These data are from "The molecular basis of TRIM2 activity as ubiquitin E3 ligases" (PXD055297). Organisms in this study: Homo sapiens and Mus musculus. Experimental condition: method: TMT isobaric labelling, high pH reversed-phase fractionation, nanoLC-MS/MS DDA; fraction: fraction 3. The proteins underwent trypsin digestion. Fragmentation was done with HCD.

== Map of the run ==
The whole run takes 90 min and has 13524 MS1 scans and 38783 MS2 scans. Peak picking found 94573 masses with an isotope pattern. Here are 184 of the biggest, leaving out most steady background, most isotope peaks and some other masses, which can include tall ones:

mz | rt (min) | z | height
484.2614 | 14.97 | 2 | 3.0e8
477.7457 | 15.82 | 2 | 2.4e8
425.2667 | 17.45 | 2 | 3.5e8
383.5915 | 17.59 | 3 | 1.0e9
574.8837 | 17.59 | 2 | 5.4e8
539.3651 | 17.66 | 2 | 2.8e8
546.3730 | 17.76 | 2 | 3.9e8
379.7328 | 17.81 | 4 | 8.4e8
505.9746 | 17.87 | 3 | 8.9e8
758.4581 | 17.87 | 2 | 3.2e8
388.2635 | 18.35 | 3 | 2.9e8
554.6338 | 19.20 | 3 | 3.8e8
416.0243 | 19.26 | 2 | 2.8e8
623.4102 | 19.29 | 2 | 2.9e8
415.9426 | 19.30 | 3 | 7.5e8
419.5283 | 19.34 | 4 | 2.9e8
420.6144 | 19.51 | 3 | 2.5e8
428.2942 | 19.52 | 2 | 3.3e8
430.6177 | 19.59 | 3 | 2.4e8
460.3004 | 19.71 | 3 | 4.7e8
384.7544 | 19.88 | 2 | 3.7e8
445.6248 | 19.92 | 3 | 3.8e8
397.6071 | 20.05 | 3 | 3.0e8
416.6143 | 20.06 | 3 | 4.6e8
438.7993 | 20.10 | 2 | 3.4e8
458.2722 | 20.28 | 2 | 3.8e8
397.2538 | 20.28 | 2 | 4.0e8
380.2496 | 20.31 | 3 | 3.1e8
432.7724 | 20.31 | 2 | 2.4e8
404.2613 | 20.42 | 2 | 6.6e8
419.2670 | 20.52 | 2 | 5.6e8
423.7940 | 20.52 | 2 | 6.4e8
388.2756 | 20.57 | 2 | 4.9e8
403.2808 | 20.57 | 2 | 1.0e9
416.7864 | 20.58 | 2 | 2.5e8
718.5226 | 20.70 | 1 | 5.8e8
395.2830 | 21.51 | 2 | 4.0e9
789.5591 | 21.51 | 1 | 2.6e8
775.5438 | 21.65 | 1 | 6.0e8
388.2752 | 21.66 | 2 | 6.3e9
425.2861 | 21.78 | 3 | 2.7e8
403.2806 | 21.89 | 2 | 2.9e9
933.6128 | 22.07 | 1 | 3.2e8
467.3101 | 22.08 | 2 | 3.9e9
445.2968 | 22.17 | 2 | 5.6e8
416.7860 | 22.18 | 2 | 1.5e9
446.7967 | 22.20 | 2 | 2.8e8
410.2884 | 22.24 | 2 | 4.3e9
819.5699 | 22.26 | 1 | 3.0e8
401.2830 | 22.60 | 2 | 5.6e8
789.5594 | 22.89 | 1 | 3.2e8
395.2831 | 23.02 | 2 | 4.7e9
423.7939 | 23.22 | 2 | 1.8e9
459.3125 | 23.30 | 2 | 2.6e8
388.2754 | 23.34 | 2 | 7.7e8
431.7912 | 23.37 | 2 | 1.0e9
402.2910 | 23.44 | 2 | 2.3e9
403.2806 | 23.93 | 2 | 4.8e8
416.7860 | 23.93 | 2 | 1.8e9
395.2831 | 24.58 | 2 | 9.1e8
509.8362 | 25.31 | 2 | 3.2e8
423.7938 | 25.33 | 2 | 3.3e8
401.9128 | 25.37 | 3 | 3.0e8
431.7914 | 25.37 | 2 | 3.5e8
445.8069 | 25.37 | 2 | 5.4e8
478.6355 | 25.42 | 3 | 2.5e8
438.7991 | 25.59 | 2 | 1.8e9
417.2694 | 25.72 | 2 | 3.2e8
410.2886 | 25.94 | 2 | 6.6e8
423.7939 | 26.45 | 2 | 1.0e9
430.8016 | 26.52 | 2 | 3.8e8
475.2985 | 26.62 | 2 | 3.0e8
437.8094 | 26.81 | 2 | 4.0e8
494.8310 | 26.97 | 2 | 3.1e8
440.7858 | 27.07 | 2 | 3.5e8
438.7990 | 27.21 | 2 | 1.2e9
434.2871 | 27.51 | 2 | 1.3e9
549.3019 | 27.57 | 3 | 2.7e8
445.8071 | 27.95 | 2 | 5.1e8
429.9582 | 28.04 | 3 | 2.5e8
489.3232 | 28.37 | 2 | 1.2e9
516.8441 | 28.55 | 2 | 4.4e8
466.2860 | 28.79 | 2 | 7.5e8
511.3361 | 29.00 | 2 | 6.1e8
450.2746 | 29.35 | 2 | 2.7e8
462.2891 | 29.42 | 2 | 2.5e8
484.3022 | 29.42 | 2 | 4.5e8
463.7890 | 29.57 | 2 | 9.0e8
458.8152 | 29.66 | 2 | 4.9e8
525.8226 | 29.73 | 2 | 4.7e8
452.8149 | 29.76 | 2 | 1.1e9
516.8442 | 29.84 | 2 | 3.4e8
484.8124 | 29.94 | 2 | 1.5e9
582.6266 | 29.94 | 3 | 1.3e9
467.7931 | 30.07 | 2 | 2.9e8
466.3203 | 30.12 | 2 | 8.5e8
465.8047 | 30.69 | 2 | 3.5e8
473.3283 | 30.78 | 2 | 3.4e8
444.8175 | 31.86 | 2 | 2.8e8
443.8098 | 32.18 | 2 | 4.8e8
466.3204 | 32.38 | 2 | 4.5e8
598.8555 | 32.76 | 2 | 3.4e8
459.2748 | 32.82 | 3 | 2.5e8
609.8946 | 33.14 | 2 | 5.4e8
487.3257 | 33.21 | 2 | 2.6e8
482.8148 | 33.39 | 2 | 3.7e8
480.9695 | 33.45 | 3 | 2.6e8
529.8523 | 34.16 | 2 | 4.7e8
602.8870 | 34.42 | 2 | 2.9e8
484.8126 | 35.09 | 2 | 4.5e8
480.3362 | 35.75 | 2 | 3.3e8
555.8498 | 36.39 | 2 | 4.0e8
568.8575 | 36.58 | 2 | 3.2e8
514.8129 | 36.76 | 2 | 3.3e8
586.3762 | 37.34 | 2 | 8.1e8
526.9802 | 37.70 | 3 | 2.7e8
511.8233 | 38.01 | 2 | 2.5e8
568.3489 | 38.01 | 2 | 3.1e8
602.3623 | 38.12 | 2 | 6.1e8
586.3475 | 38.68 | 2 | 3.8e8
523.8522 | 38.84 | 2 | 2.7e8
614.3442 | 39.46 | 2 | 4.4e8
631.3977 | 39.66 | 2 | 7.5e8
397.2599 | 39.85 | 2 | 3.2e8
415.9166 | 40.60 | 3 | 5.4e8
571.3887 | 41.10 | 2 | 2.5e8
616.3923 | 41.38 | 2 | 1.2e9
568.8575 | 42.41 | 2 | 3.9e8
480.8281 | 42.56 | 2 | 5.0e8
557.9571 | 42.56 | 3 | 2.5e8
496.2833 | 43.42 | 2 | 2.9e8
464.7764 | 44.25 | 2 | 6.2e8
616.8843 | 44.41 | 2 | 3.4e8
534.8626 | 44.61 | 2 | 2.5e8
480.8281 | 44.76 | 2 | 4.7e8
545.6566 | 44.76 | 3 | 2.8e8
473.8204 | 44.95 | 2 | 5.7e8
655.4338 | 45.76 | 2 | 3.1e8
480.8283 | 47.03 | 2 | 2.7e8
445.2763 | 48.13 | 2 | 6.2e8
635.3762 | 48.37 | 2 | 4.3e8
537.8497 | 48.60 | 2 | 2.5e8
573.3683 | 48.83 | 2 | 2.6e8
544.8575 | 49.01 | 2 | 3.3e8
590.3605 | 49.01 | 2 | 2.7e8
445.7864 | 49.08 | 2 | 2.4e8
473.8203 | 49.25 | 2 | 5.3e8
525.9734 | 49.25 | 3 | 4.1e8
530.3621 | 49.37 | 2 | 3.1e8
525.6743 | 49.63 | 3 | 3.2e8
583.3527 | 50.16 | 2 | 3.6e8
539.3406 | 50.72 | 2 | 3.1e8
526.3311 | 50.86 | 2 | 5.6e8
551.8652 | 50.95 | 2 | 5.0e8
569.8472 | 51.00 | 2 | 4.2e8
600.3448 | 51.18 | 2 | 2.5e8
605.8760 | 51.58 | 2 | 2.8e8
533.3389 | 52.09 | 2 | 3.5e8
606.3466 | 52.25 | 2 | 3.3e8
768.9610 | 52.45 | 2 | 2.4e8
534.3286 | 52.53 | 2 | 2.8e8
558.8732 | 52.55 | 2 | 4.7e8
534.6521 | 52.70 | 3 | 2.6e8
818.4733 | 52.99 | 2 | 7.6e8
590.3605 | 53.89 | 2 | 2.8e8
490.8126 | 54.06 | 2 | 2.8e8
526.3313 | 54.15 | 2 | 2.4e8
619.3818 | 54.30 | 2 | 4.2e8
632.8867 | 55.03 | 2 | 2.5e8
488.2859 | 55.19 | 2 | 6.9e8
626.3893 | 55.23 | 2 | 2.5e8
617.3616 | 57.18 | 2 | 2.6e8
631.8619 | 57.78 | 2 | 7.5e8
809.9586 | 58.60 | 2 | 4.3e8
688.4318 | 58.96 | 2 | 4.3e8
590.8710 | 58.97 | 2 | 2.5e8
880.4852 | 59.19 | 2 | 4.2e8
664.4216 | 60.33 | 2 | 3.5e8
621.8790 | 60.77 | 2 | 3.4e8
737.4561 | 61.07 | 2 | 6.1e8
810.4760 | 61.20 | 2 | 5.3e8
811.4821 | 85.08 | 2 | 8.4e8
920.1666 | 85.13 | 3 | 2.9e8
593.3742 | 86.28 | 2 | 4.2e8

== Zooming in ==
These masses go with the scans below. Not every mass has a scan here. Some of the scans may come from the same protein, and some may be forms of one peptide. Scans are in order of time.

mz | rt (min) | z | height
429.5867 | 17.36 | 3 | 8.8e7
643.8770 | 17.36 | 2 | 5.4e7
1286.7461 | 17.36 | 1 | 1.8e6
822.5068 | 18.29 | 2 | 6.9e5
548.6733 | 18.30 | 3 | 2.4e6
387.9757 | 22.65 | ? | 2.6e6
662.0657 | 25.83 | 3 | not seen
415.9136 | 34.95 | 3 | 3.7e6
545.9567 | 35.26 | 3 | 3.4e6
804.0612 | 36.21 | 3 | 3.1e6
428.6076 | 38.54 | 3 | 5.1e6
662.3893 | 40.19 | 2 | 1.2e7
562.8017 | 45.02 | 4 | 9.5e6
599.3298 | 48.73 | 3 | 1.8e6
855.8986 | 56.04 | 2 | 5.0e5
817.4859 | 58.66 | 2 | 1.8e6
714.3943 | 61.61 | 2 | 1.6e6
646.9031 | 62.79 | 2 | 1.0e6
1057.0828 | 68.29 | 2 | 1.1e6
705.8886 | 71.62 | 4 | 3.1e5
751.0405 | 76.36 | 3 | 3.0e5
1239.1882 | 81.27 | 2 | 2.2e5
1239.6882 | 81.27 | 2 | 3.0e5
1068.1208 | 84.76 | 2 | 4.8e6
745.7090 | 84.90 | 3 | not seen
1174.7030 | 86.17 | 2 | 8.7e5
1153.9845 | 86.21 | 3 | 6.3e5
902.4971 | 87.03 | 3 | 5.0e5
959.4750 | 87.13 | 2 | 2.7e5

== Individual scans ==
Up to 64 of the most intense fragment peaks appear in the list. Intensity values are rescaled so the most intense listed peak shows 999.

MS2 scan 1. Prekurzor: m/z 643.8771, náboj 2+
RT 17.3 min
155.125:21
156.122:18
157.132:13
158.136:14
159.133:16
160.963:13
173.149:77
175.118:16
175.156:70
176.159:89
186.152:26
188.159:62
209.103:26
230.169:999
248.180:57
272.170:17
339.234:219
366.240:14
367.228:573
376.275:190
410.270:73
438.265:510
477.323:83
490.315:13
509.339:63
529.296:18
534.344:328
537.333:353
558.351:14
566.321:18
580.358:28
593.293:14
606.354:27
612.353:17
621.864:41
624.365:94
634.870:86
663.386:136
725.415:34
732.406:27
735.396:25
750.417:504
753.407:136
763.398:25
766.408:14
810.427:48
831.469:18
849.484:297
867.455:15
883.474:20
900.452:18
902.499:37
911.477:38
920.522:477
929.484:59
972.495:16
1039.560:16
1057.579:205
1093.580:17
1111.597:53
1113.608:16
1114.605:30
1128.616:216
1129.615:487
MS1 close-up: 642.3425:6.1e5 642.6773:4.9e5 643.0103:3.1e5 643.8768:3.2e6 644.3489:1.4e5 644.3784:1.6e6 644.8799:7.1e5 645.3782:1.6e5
Top candidate: (tmt)-HAVSEGTK(tmt)
Certainty: 99%
Other contenders: none
Fragment matches:
* 230.169 = cleaved tag
* 339.234 = a1
* 367.228 = b1
* 376.275 = y1
* 410.270 = a2
* 438.265 = b2
* 477.323 = y2
* 509.339 = a3
* 534.344 = y3
* 537.333 = b3
* 606.354 = b4-H2O
* 624.365 = b4
* 634.870 = prec-H2O^2
* 663.386 = y4
* 725.415 = a5
* 732.406 = y5-H2O
* 735.396 = b5-H2O
* 750.417 = y5
* 753.407 = b5
* 810.427 = b6
* 831.469 = y6-H2O
* 849.484 = y6
* 911.477 = b7
* 920.522 = y7

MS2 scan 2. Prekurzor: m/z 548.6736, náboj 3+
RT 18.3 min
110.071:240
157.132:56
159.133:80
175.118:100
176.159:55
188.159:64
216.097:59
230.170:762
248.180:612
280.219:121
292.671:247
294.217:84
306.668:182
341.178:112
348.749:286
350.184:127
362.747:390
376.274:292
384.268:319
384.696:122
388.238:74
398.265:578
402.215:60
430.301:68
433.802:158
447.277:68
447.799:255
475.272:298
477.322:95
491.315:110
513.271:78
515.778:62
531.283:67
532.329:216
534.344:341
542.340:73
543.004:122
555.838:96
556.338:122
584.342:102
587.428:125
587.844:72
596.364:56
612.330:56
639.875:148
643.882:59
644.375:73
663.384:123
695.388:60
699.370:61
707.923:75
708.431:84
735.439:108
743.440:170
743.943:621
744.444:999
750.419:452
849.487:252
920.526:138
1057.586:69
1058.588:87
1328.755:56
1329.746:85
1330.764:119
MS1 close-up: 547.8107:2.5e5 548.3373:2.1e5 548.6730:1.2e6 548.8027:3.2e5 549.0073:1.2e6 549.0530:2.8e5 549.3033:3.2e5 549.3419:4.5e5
Compared with scan 1, the neutral mass is about 357.26 Da heavier. Shared peaks include scan 1's y1, y2, y3, y4, y5, y6 and y7.
Top candidate: (tmt)-K(tmt)HAVSEGTK(tmt)
Certainty: 99%
Other contenders: none
Fragment matches:
* 110.071 = immonium H
* 230.170 = cleaved tag
* 294.217 = b1^2
* 362.747 = b2^2
* 376.274 = y1
* 398.265 = b3^2
* 447.799 = b4^2
* 477.322 = y2
* 491.315 = b5^2
* 534.344 = y3
* 555.838 = b6^2
* 556.338 = b6^2 isotope
* 584.342 = b7^2
* 587.428 = b1
* 663.384 = y4
* 750.419 = y5
* 849.487 = y6
* 920.526 = y7
* 1057.586 = y8
* 1058.588 = y8 isotope

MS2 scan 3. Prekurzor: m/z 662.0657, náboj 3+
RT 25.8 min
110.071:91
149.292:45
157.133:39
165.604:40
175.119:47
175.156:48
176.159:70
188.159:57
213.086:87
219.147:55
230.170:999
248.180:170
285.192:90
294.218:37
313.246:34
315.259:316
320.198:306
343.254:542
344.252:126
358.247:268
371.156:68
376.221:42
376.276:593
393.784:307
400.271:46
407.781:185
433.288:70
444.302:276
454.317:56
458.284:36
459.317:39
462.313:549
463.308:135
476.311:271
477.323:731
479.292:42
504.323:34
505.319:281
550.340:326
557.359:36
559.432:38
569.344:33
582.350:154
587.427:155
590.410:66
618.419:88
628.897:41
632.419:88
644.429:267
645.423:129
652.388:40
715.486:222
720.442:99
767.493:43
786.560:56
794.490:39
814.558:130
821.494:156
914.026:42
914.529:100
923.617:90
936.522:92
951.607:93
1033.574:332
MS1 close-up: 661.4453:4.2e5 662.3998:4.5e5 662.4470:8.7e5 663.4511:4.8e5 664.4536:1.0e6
Top candidate: (tmt)-K(tmt)QVHPDTGISSK(tmt)
Certainty: 99%
Other contenders: none
Fragment matches:
* 110.071 = immonium H
* 230.170 = cleaved tag
* 294.218 = b1^2
* 358.247 = b2^2
* 371.156 = int. PDTG
* 376.276 = y1
* 407.781 = b3^2
* 463.308 = y2
* 476.311 = b4^2
* 550.340 = y3
* 559.432 = a1
* 582.350 = b6^2
* 587.427 = b1
* 715.486 = b2
* 720.442 = y5
* 786.560 = a3
* 814.558 = b3
* 821.494 = y6
* 923.617 = a4
* 936.522 = y7
* 951.607 = b4
* 1033.574 = y8

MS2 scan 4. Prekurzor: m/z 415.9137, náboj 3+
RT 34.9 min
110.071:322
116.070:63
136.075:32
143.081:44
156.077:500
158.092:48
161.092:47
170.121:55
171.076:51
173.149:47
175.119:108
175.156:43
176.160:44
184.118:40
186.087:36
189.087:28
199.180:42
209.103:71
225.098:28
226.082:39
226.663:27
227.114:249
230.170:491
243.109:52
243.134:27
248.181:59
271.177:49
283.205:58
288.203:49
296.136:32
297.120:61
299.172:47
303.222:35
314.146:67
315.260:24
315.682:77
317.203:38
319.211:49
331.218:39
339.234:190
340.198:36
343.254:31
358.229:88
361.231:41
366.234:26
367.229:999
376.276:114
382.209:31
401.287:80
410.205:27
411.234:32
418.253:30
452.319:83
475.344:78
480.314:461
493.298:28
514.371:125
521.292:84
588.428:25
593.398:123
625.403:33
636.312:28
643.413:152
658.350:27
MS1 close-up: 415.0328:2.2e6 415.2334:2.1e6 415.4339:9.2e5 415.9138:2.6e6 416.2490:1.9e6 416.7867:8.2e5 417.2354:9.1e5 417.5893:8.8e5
Top candidate: unidentified

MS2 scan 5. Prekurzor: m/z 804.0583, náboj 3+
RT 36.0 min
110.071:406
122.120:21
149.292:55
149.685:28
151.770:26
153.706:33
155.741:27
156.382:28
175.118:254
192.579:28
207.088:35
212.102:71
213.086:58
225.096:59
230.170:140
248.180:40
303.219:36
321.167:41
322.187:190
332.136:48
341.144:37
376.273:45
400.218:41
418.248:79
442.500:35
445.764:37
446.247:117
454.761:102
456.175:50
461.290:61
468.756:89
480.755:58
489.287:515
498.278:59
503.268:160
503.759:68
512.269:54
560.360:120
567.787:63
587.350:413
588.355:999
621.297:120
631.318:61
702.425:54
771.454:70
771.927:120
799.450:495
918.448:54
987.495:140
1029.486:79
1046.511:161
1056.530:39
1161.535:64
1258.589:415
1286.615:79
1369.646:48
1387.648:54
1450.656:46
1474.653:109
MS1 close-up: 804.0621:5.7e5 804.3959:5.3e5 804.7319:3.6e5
Top candidate: (tmt)-TSAVPNHSEPDQDTDAVLER
Certainty: 99%
Other contenders: none
Fragment matches:
* 110.071 = immonium H
* 175.118 = y1
* 207.088 = int. HS-H2O
* 212.102 = int. PN
* 213.086 = int. PD
* 225.096 = int. HS
* 230.170 = cleaved tag
* 303.219 = a1
* 341.144 = int. PDQ
* 400.218 = y3-NH3
* 418.248 = b2
* 456.175 = int. PDQD
* 461.290 = a3
* 468.756 = b7^2
* 489.287 = b3
* 503.268 = b8-H2O^2
* 503.759 = b8-NH3^2
* 512.269 = b8^2
* 560.360 = a4
* 567.787 = b9-H2O^2
* 587.350 = y5
* 588.355 = b4
* 771.454 = a6
* 799.450 = b6
* 918.448 = y8
* 1029.486 = y9-NH3
* 1046.511 = y9
* 1161.535 = y10
* 1258.589 = y11
* 1387.648 = y12
* 1474.653 = y13

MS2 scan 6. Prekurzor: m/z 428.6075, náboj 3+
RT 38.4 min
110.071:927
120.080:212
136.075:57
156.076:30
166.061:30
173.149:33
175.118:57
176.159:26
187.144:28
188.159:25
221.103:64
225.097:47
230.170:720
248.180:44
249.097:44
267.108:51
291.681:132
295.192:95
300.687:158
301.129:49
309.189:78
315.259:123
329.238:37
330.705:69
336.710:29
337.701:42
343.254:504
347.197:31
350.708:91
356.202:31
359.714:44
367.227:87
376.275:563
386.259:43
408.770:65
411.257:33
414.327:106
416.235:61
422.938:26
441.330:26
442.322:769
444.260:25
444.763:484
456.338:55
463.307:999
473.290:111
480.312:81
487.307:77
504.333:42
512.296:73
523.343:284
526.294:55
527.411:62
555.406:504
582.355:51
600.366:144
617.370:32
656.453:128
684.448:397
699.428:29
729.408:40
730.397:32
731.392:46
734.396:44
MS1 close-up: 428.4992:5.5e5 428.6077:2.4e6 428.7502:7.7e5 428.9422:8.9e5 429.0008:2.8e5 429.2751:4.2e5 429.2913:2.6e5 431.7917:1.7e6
Top candidate: (tmt)-LVLEHSK(tmt)
Certainty: 98%
Other contenders: none
Fragment matches:
* 110.071 = immonium H
* 225.097 = int. HS
* 230.170 = cleaved tag
* 249.097 = int. EH-H2O
* 267.108 = int. EH
* 291.681 = y3-H2O^2
* 300.687 = y3^2
* 315.259 = a1
* 343.254 = b1
* 356.202 = y4-H2O^2
* 376.275 = y1
* 411.257 = b5^2
* 414.327 = a2
* 442.322 = b2
* 463.307 = y2
* 527.411 = a3
* 555.406 = b3
* 582.355 = y3-H2O
* 600.366 = y3
* 656.453 = a4
* 684.448 = b4
* 729.408 = y4

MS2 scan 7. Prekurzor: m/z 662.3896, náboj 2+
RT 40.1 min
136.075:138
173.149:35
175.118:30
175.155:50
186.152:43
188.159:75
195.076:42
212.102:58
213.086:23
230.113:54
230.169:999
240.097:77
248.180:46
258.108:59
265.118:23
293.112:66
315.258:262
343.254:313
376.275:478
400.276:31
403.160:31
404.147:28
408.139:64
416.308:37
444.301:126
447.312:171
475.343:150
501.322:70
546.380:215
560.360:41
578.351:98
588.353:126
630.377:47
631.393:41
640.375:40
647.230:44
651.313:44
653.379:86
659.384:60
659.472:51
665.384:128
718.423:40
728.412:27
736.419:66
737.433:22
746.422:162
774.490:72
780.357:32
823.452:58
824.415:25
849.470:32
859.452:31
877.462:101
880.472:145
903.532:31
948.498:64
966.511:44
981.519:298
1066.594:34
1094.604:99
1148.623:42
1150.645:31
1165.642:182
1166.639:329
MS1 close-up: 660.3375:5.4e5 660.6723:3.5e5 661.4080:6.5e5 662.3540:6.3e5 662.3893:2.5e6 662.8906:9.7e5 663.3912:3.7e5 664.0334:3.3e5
Top candidate: (tmt)-LTGSASMAK(tmt)
Certainty: 99%
Other contenders: none
Fragment matches:
* 230.169 = cleaved tag
* 315.258 = a1
* 343.254 = b1
* 376.275 = y1
* 416.308 = a2
* 444.301 = b2
* 447.312 = y2
* 501.322 = b3
* 560.360 = a4
* 578.351 = y3
* 588.353 = b4
* 631.393 = a5
* 653.379 = prec-H2O^2
* 659.384 = b5
* 665.384 = y4
* 718.423 = a6
* 728.412 = b6-H2O
* 736.419 = y5
* 746.422 = b6
* 823.452 = y6
* 849.470 = a7
* 859.452 = b7-H2O
* 877.462 = b7
* 880.472 = y7
* 948.498 = b8
* 981.519 = y8

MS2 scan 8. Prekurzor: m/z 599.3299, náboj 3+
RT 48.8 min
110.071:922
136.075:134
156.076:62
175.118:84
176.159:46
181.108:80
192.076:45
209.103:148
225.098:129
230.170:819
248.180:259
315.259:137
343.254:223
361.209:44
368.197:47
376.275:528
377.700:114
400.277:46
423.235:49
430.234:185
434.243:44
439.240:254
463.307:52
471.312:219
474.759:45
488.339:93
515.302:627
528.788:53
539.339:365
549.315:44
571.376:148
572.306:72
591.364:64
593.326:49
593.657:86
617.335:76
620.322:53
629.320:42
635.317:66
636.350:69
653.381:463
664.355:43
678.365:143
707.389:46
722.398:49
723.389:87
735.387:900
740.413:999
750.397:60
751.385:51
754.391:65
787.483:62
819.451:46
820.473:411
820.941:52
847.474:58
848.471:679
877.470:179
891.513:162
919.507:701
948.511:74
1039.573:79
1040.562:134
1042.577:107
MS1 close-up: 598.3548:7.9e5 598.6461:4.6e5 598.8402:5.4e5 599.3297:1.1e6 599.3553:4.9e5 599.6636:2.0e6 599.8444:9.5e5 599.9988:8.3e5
Top candidate: (tmt)-IGDYGLAHSNYK(tmt)
Certainty: 99%
Other contenders: none
Fragment matches:
* 110.071 = immonium H
* 136.075 = immonium Y
* 181.108 = int. AH-CO
* 209.103 = int. AH
* 225.098 = int. HS
* 230.170 = cleaved tag
* 315.259 = a1
* 343.254 = b1
* 376.275 = y1
* 400.277 = b2
* 430.234 = y5-H2O^2
* 439.240 = y5^2
* 474.759 = y6^2
* 515.302 = b3
* 528.788 = b8^2
* 539.339 = y2
* 572.306 = b9^2
* 593.326 = prec-H2O^3
* 593.657 = prec-NH3^3
* 620.322 = b10-H2O^2
* 629.320 = b10^2
* 636.350 = y3-NH3
* 653.381 = y3
* 678.365 = b4
* 707.389 = a5
* 722.398 = y4-H2O
* 723.389 = y4-NH3
* 735.387 = b5
* 740.413 = y4
* 820.473 = a6
* 848.471 = b6
* 877.470 = y5
* 891.513 = a7
* 919.507 = b7
* 948.511 = y6

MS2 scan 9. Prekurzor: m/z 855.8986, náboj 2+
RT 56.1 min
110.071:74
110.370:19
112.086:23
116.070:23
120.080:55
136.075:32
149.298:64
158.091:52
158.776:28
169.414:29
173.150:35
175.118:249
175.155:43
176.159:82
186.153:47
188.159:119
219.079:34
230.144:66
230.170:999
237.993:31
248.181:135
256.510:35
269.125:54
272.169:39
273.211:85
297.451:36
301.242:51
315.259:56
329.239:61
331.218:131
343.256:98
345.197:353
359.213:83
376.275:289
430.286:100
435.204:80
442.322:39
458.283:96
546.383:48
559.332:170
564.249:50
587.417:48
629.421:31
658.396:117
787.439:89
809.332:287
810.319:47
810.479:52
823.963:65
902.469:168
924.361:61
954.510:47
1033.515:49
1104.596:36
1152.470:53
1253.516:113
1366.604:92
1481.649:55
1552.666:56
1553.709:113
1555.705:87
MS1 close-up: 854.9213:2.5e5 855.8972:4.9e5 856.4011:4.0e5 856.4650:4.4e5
Top candidate: (tmt)-DITVEDMNEMER
Certainty: 99%
Other contenders: none
Fragment matches:
* 112.086 = immonium R-NH3
* 158.091 = y1-NH3
* 175.118 = y1
* 230.170 = cleaved tag
* 345.197 = b1
* 430.286 = a2
* 435.204 = y3
* 458.283 = b2
* 559.332 = b3
* 564.249 = y4
* 658.396 = b4
* 787.439 = b5
* 809.332 = y6
* 902.469 = b6
* 924.361 = y7
* 1033.515 = b7
* 1152.470 = y9
* 1253.516 = y10
* 1366.604 = y11

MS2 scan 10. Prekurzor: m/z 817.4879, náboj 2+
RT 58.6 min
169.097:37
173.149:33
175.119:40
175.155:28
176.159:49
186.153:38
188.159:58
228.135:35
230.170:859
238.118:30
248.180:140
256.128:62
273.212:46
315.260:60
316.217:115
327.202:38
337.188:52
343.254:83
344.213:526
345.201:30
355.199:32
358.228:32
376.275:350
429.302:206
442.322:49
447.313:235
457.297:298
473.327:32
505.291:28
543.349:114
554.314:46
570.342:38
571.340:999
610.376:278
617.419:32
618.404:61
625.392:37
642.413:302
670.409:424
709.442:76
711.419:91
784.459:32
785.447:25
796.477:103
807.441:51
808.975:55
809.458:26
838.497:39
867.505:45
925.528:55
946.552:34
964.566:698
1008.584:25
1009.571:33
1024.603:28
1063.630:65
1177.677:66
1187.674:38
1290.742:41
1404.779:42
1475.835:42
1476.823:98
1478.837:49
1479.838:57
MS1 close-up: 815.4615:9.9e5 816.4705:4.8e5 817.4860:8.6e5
Top candidate: (tmt)-NINVPASVYAK(tmt)
Certainty: 99%
Other contenders: none
Fragment matches:
* 169.097 = int. PA
* 228.135 = int. IN
* 230.170 = cleaved tag
* 238.118 = int. PAS-H2O
* 256.128 = int. PAS
* 316.217 = a1
* 327.202 = int. INV
* 344.213 = b1
* 355.199 = int. VPAS
* 376.275 = y1
* 429.302 = a2
* 447.313 = y2
* 457.297 = b2
* 543.349 = a3
* 554.314 = b3-NH3
* 571.340 = b3
* 610.376 = y3
* 642.413 = a4
* 670.409 = b4
* 709.442 = y4
* 796.477 = y5
* 808.975 = prec-NH3^2
* 838.497 = b6
* 925.528 = b7
* 946.552 = y7-H2O
* 964.566 = y7
* 1024.603 = b8
* 1063.630 = y8
* 1177.677 = y9

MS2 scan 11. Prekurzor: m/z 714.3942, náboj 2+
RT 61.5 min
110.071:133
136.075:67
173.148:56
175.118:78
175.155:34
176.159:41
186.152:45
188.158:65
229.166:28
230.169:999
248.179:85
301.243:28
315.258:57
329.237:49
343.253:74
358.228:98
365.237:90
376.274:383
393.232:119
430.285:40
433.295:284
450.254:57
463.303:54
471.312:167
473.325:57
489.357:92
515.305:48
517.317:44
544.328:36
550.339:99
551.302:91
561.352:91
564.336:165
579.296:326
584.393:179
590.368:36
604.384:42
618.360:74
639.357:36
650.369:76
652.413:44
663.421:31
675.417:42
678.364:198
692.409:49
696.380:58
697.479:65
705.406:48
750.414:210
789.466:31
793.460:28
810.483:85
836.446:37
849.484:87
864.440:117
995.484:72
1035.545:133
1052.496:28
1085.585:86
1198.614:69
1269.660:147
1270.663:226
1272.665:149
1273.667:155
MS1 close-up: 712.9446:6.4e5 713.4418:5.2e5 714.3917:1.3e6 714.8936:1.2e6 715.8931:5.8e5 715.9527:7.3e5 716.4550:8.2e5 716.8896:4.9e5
Top candidate: (tmt)-YGEVWMGK(tmt)
Certainty: 99%
Other contenders: none
Fragment matches:
* 136.075 = immonium Y
* 230.169 = cleaved tag
* 365.237 = a1
* 376.274 = y1
* 393.232 = b1
* 433.295 = y2
* 450.254 = b2
* 551.302 = a3
* 564.336 = y3
* 579.296 = b3
* 650.369 = a4
* 678.364 = b4
* 750.414 = y4
* 836.446 = a5
* 849.484 = y5
* 864.440 = b5
* 995.484 = b6
* 1035.545 = y7
* 1052.496 = b7

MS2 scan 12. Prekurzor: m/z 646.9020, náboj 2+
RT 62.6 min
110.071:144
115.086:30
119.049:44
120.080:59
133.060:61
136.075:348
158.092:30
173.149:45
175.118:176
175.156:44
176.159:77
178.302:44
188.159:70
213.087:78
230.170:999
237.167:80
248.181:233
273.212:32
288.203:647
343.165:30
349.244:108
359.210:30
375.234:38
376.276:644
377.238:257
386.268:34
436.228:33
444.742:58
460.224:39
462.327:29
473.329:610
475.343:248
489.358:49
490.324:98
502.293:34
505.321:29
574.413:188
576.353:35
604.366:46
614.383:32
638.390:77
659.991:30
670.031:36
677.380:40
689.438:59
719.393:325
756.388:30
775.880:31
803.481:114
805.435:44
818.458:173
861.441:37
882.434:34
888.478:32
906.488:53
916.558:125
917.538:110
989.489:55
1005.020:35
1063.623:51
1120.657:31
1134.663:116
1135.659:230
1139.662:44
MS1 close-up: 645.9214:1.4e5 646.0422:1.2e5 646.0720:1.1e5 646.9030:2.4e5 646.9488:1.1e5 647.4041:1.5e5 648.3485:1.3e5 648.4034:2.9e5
Top candidate: (tmt)-FINDVVK(tmt)
Certainty: 99%
Other contenders: none
Fragment matches:
* 120.080 = immonium F
* 230.170 = cleaved tag
* 349.244 = a1
* 376.276 = y1
* 377.238 = b1
* 462.327 = a2
* 475.343 = y2
* 490.324 = b2
* 574.413 = y3
* 604.366 = b3
* 638.390 = prec-NH3^2
* 689.438 = y4
* 719.393 = b4
* 803.481 = y5
* 818.458 = b5
* 916.558 = y6
* 917.538 = b6

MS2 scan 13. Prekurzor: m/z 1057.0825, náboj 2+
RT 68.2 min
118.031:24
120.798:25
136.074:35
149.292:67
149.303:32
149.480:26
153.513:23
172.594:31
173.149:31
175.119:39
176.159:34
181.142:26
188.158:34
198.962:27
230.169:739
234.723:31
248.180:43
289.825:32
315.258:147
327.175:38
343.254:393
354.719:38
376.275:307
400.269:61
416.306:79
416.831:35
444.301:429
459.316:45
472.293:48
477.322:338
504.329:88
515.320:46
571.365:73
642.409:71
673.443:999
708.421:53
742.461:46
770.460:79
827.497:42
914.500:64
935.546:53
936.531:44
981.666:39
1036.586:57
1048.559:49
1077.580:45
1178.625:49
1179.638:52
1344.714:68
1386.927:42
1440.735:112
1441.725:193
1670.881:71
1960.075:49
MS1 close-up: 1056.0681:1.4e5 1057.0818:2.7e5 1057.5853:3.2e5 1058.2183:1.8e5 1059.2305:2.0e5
Top candidate: (tmt)-LTPTQGSYTFDPVTK(tmt)
Certainty: 99%
Other contenders: none
Fragment matches:
* 136.074 = immonium Y
* 230.169 = cleaved tag
* 315.258 = a1
* 343.254 = b1
* 376.275 = y1
* 416.306 = a2
* 444.301 = b2
* 459.316 = y2-H2O
* 477.322 = y2
* 642.409 = b4
* 673.443 = y4
* 742.461 = a5
* 770.460 = b5
* 935.546 = y6
* 1036.586 = y7
* 1048.559 = prec-NH3^2
* 1077.580 = b8
* 1178.625 = b9
* 1179.638 = b9 isotope
* 1440.735 = b11

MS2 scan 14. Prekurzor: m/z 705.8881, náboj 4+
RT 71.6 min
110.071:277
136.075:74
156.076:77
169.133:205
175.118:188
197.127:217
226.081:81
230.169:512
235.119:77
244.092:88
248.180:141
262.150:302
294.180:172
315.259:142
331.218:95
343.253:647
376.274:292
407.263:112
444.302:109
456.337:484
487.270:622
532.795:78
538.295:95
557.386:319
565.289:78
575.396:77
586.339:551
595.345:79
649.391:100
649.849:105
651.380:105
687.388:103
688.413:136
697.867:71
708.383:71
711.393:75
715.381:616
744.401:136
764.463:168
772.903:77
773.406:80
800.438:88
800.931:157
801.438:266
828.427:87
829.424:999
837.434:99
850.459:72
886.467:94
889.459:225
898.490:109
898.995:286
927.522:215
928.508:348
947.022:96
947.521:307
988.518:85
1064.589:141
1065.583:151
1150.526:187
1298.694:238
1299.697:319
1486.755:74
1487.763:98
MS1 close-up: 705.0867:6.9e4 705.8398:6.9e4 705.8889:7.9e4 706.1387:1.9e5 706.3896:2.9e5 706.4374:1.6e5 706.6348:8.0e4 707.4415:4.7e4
Top candidate: (tmt)-AADVENVPPVISTPHHYLISIYR
Certainty: 99%
Other contenders: none
Fragment matches:
* 110.071 = immonium H
* 136.075 = immonium Y
* 169.133 = int. VP-CO
* 175.118 = y1
* 197.127 = int. VP
* 226.081 = int. EN-H2O
* 230.169 = cleaved tag
* 235.119 = int. PH
* 244.092 = int. EN
* 294.180 = int. VPP
* 407.263 = int. PPVI
* 487.270 = b3
* 532.795 = y8^2
* 538.295 = y4
* 586.339 = b4
* 595.345 = int. PPVIST
* 649.849 = y10^2
* 651.380 = y5
* 687.388 = a5
* 715.381 = b5
* 764.463 = y6
* 800.438 = y13^2
* 829.424 = b6
* 898.490 = y15^2
* 927.522 = y7
* 947.022 = y16^2
* 1064.589 = y8
* 1298.694 = y10
* 1299.697 = y10 isotope
* 1486.755 = y12
* 1487.763 = y12 isotope

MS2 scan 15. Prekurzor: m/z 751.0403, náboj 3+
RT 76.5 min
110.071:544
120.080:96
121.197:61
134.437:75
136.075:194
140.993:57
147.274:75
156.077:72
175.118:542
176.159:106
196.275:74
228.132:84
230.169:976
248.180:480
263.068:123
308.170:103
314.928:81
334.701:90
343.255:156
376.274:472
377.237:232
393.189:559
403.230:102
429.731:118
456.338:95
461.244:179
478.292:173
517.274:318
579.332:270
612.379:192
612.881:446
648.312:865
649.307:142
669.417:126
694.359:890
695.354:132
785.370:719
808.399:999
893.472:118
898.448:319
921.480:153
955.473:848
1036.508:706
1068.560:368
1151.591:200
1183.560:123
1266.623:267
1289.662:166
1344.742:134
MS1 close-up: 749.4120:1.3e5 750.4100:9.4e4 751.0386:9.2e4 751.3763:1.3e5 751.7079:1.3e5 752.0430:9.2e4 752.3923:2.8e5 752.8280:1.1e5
Top candidate: (tmt)-FTTDNLDM(ox)LGLHMNVER
Certainty: 99%
Other contenders: none
Fragment matches:
* 110.071 = immonium H
* 120.080 = immonium F
* 175.118 = y1
* 228.132 = int. NL
* 230.169 = cleaved tag
* 263.068 = int. DM(ox)
* 308.170 = int. GLH
* 377.237 = b1
* 393.189 = y6^2
* 403.230 = y3
* 478.292 = b2
* 517.274 = y4
* 579.332 = b3
* 648.312 = y5
* 694.359 = b4
* 785.370 = y6
* 808.399 = b5
* 898.448 = y7
* 921.480 = b6
* 955.473 = y8
* 1036.508 = b7
* 1068.560 = y9
* 1151.591 = y10-CH4SO
* 1183.560 = b8
* 1266.623 = y11-CH4SO
* 1289.662 = b10-CH4SO

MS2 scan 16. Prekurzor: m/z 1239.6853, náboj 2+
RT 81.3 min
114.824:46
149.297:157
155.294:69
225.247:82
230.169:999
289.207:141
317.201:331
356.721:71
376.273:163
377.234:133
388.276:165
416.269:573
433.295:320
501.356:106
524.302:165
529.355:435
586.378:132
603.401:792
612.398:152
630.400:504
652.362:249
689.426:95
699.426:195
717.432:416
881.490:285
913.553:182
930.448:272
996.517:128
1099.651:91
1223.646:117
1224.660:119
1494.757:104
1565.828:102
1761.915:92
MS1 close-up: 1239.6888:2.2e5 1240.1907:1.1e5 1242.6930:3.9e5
Top candidate: (tmt)-SVLTSPVAN(deam)GVNLDYDGLGK(tmt)
Certainty: 75%
Other contenders: (tmt)-SVLTSPVANGVNLDYDGLGK(tmt) isolated at M+1 (confidence 5%)
The extra dalton could be deamidation or an isotope peak.
Fragment matches, assuming the first:
* 230.169 = cleaved tag
* 289.207 = a1
* 317.201 = b1
* 376.273 = y1
* 388.276 = a2
* 416.269 = b2
* 433.295 = y2
* 501.356 = a3
* 529.355 = b3
* 586.378 = y4-NH3
* 603.401 = y4
* 630.400 = b4
* 699.426 = b5-H2O
* 717.432 = b5
* 881.490 = y6
* 913.553 = b7
* 996.517 = y7
* 1223.646 = y9
* 1224.660 = y9 isotope
* 1494.757 = y12
* 1761.915 = y15

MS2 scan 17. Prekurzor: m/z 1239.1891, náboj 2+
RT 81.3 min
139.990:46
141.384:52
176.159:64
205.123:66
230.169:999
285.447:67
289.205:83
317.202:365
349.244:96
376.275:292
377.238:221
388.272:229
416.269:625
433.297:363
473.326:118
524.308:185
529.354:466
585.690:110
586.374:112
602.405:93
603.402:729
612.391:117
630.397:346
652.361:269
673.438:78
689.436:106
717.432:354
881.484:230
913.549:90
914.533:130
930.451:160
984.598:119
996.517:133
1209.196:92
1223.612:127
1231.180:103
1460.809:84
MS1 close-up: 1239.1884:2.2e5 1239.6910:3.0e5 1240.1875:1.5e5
Top candidate: (tmt)-SVLTSPVANGVNLDYDGLGK(tmt)
Certainty: 99%
Other contenders: none
Fragment matches:
* 230.169 = cleaved tag
* 289.205 = a1
* 317.202 = b1
* 376.275 = y1
* 388.272 = a2
* 416.269 = b2
* 433.297 = y2
* 529.354 = b3
* 586.374 = y4-NH3
* 602.405 = a4
* 603.402 = y4
* 612.391 = b4-H2O
* 630.397 = b4
* 689.436 = a5
* 717.432 = b5
* 881.484 = y6
* 913.549 = b7
* 984.598 = b8
* 996.517 = y7

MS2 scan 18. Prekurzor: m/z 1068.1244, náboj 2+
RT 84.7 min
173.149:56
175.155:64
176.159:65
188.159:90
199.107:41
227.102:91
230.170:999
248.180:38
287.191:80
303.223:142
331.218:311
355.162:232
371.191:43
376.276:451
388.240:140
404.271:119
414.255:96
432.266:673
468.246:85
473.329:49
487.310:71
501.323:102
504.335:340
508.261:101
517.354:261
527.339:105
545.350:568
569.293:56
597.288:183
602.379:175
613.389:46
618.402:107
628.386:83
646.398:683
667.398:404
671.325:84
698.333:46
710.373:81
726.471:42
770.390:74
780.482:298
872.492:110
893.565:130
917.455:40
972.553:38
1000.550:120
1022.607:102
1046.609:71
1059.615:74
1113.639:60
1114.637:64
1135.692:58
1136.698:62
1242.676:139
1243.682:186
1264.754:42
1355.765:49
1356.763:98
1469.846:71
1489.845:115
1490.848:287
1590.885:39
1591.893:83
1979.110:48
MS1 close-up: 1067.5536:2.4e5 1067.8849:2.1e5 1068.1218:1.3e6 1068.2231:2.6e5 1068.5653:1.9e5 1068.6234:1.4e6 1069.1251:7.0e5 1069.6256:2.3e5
Top candidate: (tmt)-TTITPEQLEILYQK(tmt)
Certainty: 99%
Other contenders: none
Fragment matches:
* 199.107 = int. TP
* 227.102 = int. PE
* 230.170 = cleaved tag
* 303.223 = a1
* 331.218 = b1
* 355.162 = int. PEQ
* 371.191 = int. EQL
* 376.276 = y1
* 404.271 = a2
* 414.255 = b2-H2O
* 432.266 = b2
* 468.246 = int. PEQL
* 487.310 = y2-NH3
* 504.335 = y2
* 517.354 = a3
* 527.339 = b3-H2O
* 545.350 = b3
* 597.288 = int. PEQLE
* 618.402 = a4
* 628.386 = b4-H2O
* 646.398 = b4
* 667.398 = y3
* 710.373 = int. PEQLEI
* 780.482 = y4
* 872.492 = b6
* 893.565 = y5
* 972.553 = a7
* 1000.550 = b7
* 1022.607 = y6
* 1059.615 = prec-NH3^2
* 1113.639 = b8
* 1114.637 = b8 isotope
* 1135.692 = y7
* 1136.698 = y7 isotope
* 1242.676 = b9
* 1243.682 = b9 isotope
* 1355.765 = b10
* 1489.845 = y10
* 1590.885 = y11

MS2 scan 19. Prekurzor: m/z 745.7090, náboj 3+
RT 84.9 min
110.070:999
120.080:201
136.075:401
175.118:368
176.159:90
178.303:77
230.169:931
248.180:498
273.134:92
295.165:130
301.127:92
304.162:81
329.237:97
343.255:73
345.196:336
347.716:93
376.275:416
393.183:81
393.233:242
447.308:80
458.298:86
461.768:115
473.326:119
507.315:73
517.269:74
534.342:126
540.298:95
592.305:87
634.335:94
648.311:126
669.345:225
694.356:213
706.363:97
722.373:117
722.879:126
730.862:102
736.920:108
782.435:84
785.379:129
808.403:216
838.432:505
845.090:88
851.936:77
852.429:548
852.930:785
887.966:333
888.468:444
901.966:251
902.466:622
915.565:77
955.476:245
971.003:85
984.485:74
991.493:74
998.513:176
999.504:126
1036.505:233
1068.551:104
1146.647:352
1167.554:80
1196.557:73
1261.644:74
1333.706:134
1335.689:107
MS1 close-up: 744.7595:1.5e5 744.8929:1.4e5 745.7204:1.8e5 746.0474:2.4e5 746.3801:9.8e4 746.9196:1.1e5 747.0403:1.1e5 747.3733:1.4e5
Against scan 15, this peptide measures about 15.99 Da lighter. Recurring here: that scan's b7, y1, y4, y5, y6, y6^2, y8 and y9. Shifted by that mass: that scan's b8 to 1167.554.
Top candidate: (tmt)-FTTDNLDMLGLHMNVER
Certainty: 99%
Other contenders: none
Fragment matches:
* 110.070 = immonium H
* 120.080 = immonium F
* 175.118 = y1
* 230.169 = cleaved tag
* 304.162 = y2
* 393.183 = y6^2
* 517.269 = y4
* 648.311 = y5
* 694.356 = b4
* 785.379 = y6
* 808.403 = b5
* 955.476 = y8
* 1036.505 = b7
* 1068.551 = y9
* 1167.554 = b8

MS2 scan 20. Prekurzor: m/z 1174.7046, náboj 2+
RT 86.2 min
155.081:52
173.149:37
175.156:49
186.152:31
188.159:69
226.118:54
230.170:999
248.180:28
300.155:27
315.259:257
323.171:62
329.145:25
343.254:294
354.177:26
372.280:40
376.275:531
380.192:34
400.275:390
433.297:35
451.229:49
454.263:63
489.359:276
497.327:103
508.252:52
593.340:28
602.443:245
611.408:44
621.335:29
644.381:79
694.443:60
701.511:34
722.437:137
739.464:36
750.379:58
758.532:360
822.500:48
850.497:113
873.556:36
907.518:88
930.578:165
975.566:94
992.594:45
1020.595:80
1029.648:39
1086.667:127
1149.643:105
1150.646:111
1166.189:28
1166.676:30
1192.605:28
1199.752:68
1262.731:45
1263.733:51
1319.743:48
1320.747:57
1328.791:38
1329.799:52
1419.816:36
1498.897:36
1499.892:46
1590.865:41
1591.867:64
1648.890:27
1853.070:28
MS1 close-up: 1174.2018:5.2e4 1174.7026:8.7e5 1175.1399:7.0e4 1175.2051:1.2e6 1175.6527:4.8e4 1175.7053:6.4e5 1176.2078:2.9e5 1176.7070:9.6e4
Top candidate: (tmt)-LGPPQQGLELGVGDGVLLK(tmt)
Certainty: 99%
Other contenders: none
Fragment matches:
* 155.081 = int. GP
* 226.118 = int. PQ
* 230.170 = cleaved tag
* 300.155 = int. GLE
* 315.259 = a1
* 323.171 = int. PPQ
* 329.145 = int. GVGD
* 343.254 = b1
* 354.177 = int. PQQ
* 372.280 = a2
* 376.275 = y1
* 380.192 = int. GPPQ
* 400.275 = b2
* 451.229 = int. PPQQ
* 489.359 = y2
* 497.327 = b3
* 508.252 = int. PPQQG
* 602.443 = y3
* 621.335 = int. PPQQGL
* 694.443 = a5
* 701.511 = y4
* 722.437 = b5
* 758.532 = y5
* 822.500 = a6
* 850.497 = b6
* 873.556 = y6
* 907.518 = b7
* 930.578 = y7
* 1020.595 = b8
* 1029.648 = y8
* 1086.667 = y9
* 1149.643 = b9
* 1150.646 = b9 isotope
* 1166.189 = prec-NH3^2
* 1199.752 = y10
* 1262.731 = b10
* 1263.733 = b10 isotope
* 1319.743 = b11
* 1320.747 = b11 isotope
* 1328.791 = y11
* 1329.799 = y11 isotope
* 1498.897 = y13
* 1499.892 = y13 isotope
* 1590.865 = b14
* 1591.867 = b14 isotope

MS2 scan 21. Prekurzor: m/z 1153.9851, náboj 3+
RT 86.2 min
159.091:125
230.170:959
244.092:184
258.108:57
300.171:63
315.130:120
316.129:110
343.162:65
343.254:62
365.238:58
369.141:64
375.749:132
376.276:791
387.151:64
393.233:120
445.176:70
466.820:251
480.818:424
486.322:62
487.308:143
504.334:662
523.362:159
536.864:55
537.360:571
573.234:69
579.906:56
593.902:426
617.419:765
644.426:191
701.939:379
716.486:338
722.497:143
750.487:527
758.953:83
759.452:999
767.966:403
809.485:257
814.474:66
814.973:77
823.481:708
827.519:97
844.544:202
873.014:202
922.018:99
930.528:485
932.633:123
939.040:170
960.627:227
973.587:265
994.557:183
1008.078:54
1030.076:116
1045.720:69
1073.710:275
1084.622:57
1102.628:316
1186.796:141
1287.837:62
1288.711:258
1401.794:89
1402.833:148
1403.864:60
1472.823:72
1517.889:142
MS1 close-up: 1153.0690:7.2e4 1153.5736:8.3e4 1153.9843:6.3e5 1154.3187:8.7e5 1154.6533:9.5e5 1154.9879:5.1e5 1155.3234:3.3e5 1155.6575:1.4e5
Top candidate: (tmt)-YK(tmt)PIILTDDQVDQALWEEQVLQK(tmt)
Certainty: 99%
Other contenders: none
Fragment matches:
* 159.091 = immonium W
* 230.170 = cleaved tag
* 244.092 = int. DQ
* 258.108 = int. EQ
* 300.171 = int. LW
* 315.130 = int. DQA
* 316.129 = int. WE
* 343.162 = int. DQV
* 365.238 = a1
* 369.141 = int. EEQ-H2O
* 375.749 = b2^2
* 376.276 = y1
* 387.151 = int. EEQ
* 393.233 = b1
* 480.818 = b4^2
* 486.322 = y2-H2O
* 487.308 = y2-NH3
* 504.334 = y2
* 537.360 = b5^2
* 573.234 = int. WEEQ
* 593.902 = b6^2
* 617.419 = y3
* 644.426 = b7^2
* 701.939 = b8^2
* 716.486 = y4
* 722.497 = a2
* 750.487 = b2
* 759.452 = b9^2
* 814.474 = b10-H2O^2
* 814.973 = b10-NH3^2
* 823.481 = b10^2
* 827.519 = y5-NH3
* 844.544 = y5
* 873.014 = b11^2
* 922.018 = b12-NH3^2
* 930.528 = b12^2
* 932.633 = a4
* 960.627 = b4
* 973.587 = y6
* 994.557 = b13^2
* 1030.076 = b14^2
* 1045.720 = a5
* 1073.710 = b5
* 1084.622 = y7-H2O
* 1102.628 = y7
* 1186.796 = b6
* 1287.837 = b7
* 1288.711 = y8
* 1401.794 = y9
* 1472.823 = y10
* 1517.889 = b9

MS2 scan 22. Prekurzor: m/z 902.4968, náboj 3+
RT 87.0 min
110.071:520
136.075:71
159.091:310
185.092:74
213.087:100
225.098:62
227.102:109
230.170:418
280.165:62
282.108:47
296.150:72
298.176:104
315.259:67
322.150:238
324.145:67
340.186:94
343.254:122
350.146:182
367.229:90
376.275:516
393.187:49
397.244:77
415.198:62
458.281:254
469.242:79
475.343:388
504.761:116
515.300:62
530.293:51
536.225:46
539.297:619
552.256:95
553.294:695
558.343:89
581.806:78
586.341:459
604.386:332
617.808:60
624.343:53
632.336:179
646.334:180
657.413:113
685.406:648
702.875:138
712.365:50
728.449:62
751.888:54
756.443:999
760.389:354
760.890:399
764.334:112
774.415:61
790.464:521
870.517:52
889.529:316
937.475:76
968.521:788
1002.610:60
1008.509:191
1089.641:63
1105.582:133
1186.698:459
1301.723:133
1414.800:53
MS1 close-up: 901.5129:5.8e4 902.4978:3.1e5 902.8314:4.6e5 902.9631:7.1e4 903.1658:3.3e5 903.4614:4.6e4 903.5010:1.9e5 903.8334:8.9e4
Top candidate: (tmt)-IDGAVAPDHWLDPSIVWEVK(tmt)
Certainty: 99%
Other contenders: none
Fragment matches:
* 110.071 = immonium H
* 159.091 = immonium W
* 185.092 = int. PS
* 213.087 = int. PD
* 230.170 = cleaved tag
* 280.165 = int. PSI-H2O
* 296.150 = int. HW-CO
* 298.176 = int. PSI
* 315.259 = a1
* 324.145 = int. HW
* 343.254 = b1
* 350.146 = int. PDH
* 376.275 = y1
* 397.244 = int. PSIV
* 415.198 = int. WLD
* 458.281 = b2
* 475.343 = y2
* 515.300 = b3
* 536.225 = int. PDHW
* 552.256 = int. DHWL
* 553.294 = b9^2
* 558.343 = a4
* 586.341 = b4
* 604.386 = y3
* 646.334 = b10^2
* 657.413 = a5
* 685.406 = b5
* 702.875 = b11^2
* 712.365 = int. PSIVWE
* 728.449 = a6
* 756.443 = b6
* 760.389 = b12^2
* 760.890 = b12^2 isotope
* 764.334 = int. PDHWLD
* 790.464 = y4
* 889.529 = y5
* 968.521 = b8
* 1002.610 = y6
* 1089.641 = y7
* 1105.582 = b9
* 1186.698 = y8
* 1301.723 = y9
* 1414.800 = y10

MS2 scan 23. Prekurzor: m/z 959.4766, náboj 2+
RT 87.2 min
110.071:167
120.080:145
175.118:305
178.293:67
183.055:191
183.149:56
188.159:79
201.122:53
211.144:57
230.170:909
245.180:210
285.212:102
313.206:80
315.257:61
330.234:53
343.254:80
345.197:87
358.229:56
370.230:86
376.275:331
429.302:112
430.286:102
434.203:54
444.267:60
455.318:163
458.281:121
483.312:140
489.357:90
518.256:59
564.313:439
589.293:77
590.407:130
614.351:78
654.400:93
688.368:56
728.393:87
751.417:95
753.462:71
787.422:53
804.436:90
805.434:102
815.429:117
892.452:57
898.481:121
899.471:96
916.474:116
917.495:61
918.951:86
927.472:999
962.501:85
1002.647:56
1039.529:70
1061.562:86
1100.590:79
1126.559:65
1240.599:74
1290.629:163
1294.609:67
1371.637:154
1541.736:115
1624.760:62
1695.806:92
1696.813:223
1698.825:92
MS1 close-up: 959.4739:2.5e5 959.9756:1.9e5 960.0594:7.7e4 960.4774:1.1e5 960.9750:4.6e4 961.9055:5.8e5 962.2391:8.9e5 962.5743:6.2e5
Top candidate: (tmt)-M(ox)GIMNSFVNDIFER
Certainty: 99%
Other contenders: none
Fragment matches:
* 120.080 = immonium F
* 175.118 = y1
* 230.170 = cleaved tag
* 370.230 = b2-CH4SO
* 434.203 = y3-NH3
* 483.312 = b3-CH4SO
* 564.313 = y4
* 614.351 = b4-CH4SO
* 728.393 = b5-CH4SO
* 815.429 = b6-CH4SO
* 892.452 = y7
* 927.472 = prec-CH4SO^2
* 962.501 = b7-CH4SO
* 1039.529 = y8
* 1061.562 = b8-CH4SO
* 1126.559 = y9
* 1240.599 = y10
* 1290.629 = b10-CH4SO
* 1371.637 = y11
* 1541.736 = y13

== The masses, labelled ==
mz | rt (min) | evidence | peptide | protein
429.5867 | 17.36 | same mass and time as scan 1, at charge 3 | (tmt)-HAVSEGTK(tmt) | H2bc4 (or a close relative)
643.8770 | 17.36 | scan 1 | (tmt)-HAVSEGTK(tmt) | H2bc4 (or a close relative)
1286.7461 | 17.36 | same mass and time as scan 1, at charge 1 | (tmt)-HAVSEGTK(tmt) | H2bc4 (or a close relative)
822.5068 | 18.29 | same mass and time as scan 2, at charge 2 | (tmt)-K(tmt)HAVSEGTK(tmt) | H2bc4 (or a close relative)
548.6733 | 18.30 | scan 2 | (tmt)-K(tmt)HAVSEGTK(tmt) | H2bc4 (or a close relative)
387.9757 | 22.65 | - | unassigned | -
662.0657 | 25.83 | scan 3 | (tmt)-K(tmt)QVHPDTGISSK(tmt) | H2bc4 (or a close relative)
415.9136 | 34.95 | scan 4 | unassigned | -
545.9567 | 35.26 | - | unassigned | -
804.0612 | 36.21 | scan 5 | (tmt)-TSAVPNHSEPDQDTDAVLER | Virma
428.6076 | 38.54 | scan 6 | (tmt)-LVLEHSK(tmt) | Virma
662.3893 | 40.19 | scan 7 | (tmt)-LTGSASMAK(tmt) | Lig1
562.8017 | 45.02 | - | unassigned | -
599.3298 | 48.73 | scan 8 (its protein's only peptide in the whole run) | (tmt)-IGDYGLAHSNYK(tmt) | Lmtk3 (rests on one peptide)
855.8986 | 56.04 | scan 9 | (tmt)-DITVEDMNEMER | Ccnyl1
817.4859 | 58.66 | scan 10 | (tmt)-NINVPASVYAK(tmt) | Ccnyl1
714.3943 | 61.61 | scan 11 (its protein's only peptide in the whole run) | (tmt)-YGEVWMGK(tmt) | Bmpr1a (or a close relative) (rests on one peptide)
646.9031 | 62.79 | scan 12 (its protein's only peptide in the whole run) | (tmt)-FINDVVK(tmt) | Elapor2 (rests on one peptide)
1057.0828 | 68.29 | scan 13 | (tmt)-LTPTQGSYTFDPVTK(tmt) | Ap3m1
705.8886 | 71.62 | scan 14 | (tmt)-AADVENVPPVISTPHHYLISIYR | Ap3m1
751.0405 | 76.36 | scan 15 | (tmt)-FTTDNLDM(ox)LGLHMNVER | Zfhx3
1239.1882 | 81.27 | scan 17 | (tmt)-SVLTSPVANGVNLDYDGLGK(tmt) | Kdm2a
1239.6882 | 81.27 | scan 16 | (tmt)-SVLTSPVAN(deam)GVNLDYDGLGK(tmt) (uncertain) | Kdm2a
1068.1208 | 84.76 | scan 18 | (tmt)-TTITPEQLEILYQK(tmt) | Zfhx3
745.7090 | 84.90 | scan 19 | (tmt)-FTTDNLDMLGLHMNVER | Zfhx3
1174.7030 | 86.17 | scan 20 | (tmt)-LGPPQQGLELGVGDGVLLK(tmt) | Lig1
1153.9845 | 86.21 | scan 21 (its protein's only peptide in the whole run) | (tmt)-YK(tmt)PIILTDDQVDQALWEEQVLQK(tmt) | Timm29 (rests on one peptide)
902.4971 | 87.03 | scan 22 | (tmt)-IDGAVAPDHWLDPSIVWEVK(tmt) | Lig1
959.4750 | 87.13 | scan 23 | (tmt)-M(ox)GIMNSFVNDIFER | H2bc4 (or a close relative)

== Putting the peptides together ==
- Scans 1, 2, 3 and 23: 4 peptides of Histone H2B type 1-C/E/G (H2bc4, Q6ZWY9). These scans cover residues 47-58, 60-73 and 109-117 of its 126 residues. Each could also come from a close relative.
- Scans 5 and 6: 2 peptides of Protein virilizer homolog (Virma, A2AIV2). These scans cover residues 577-596 and 1458-1464 of its 1811 residues.
- Scans 7, 20 and 22: 3 peptides of DNA ligase 1 (Lig1, P37913). These scans cover residues 336-354, 412-420 and 824-843 of its 916 residues.
- Scans 9 and 10: 2 peptides of Cyclin-Y-like protein 1 (Ccnyl1, D3YUJ3). These scans cover residues 269-280 and 289-299 of its 367 residues.
- Scans 13 and 14: 2 peptides of AP-3 complex subunit mu-1 (Ap3m1, Q9JKC8). These scans cover residues 39-61 and 323-337 of its 418 residues.
- Scans 15, 18 and 19: 2 peptides of Zinc finger homeobox protein 3 (Zfhx3, Q61329). These scans cover residues 954-970 and 2655-2668 of its 3726 residues.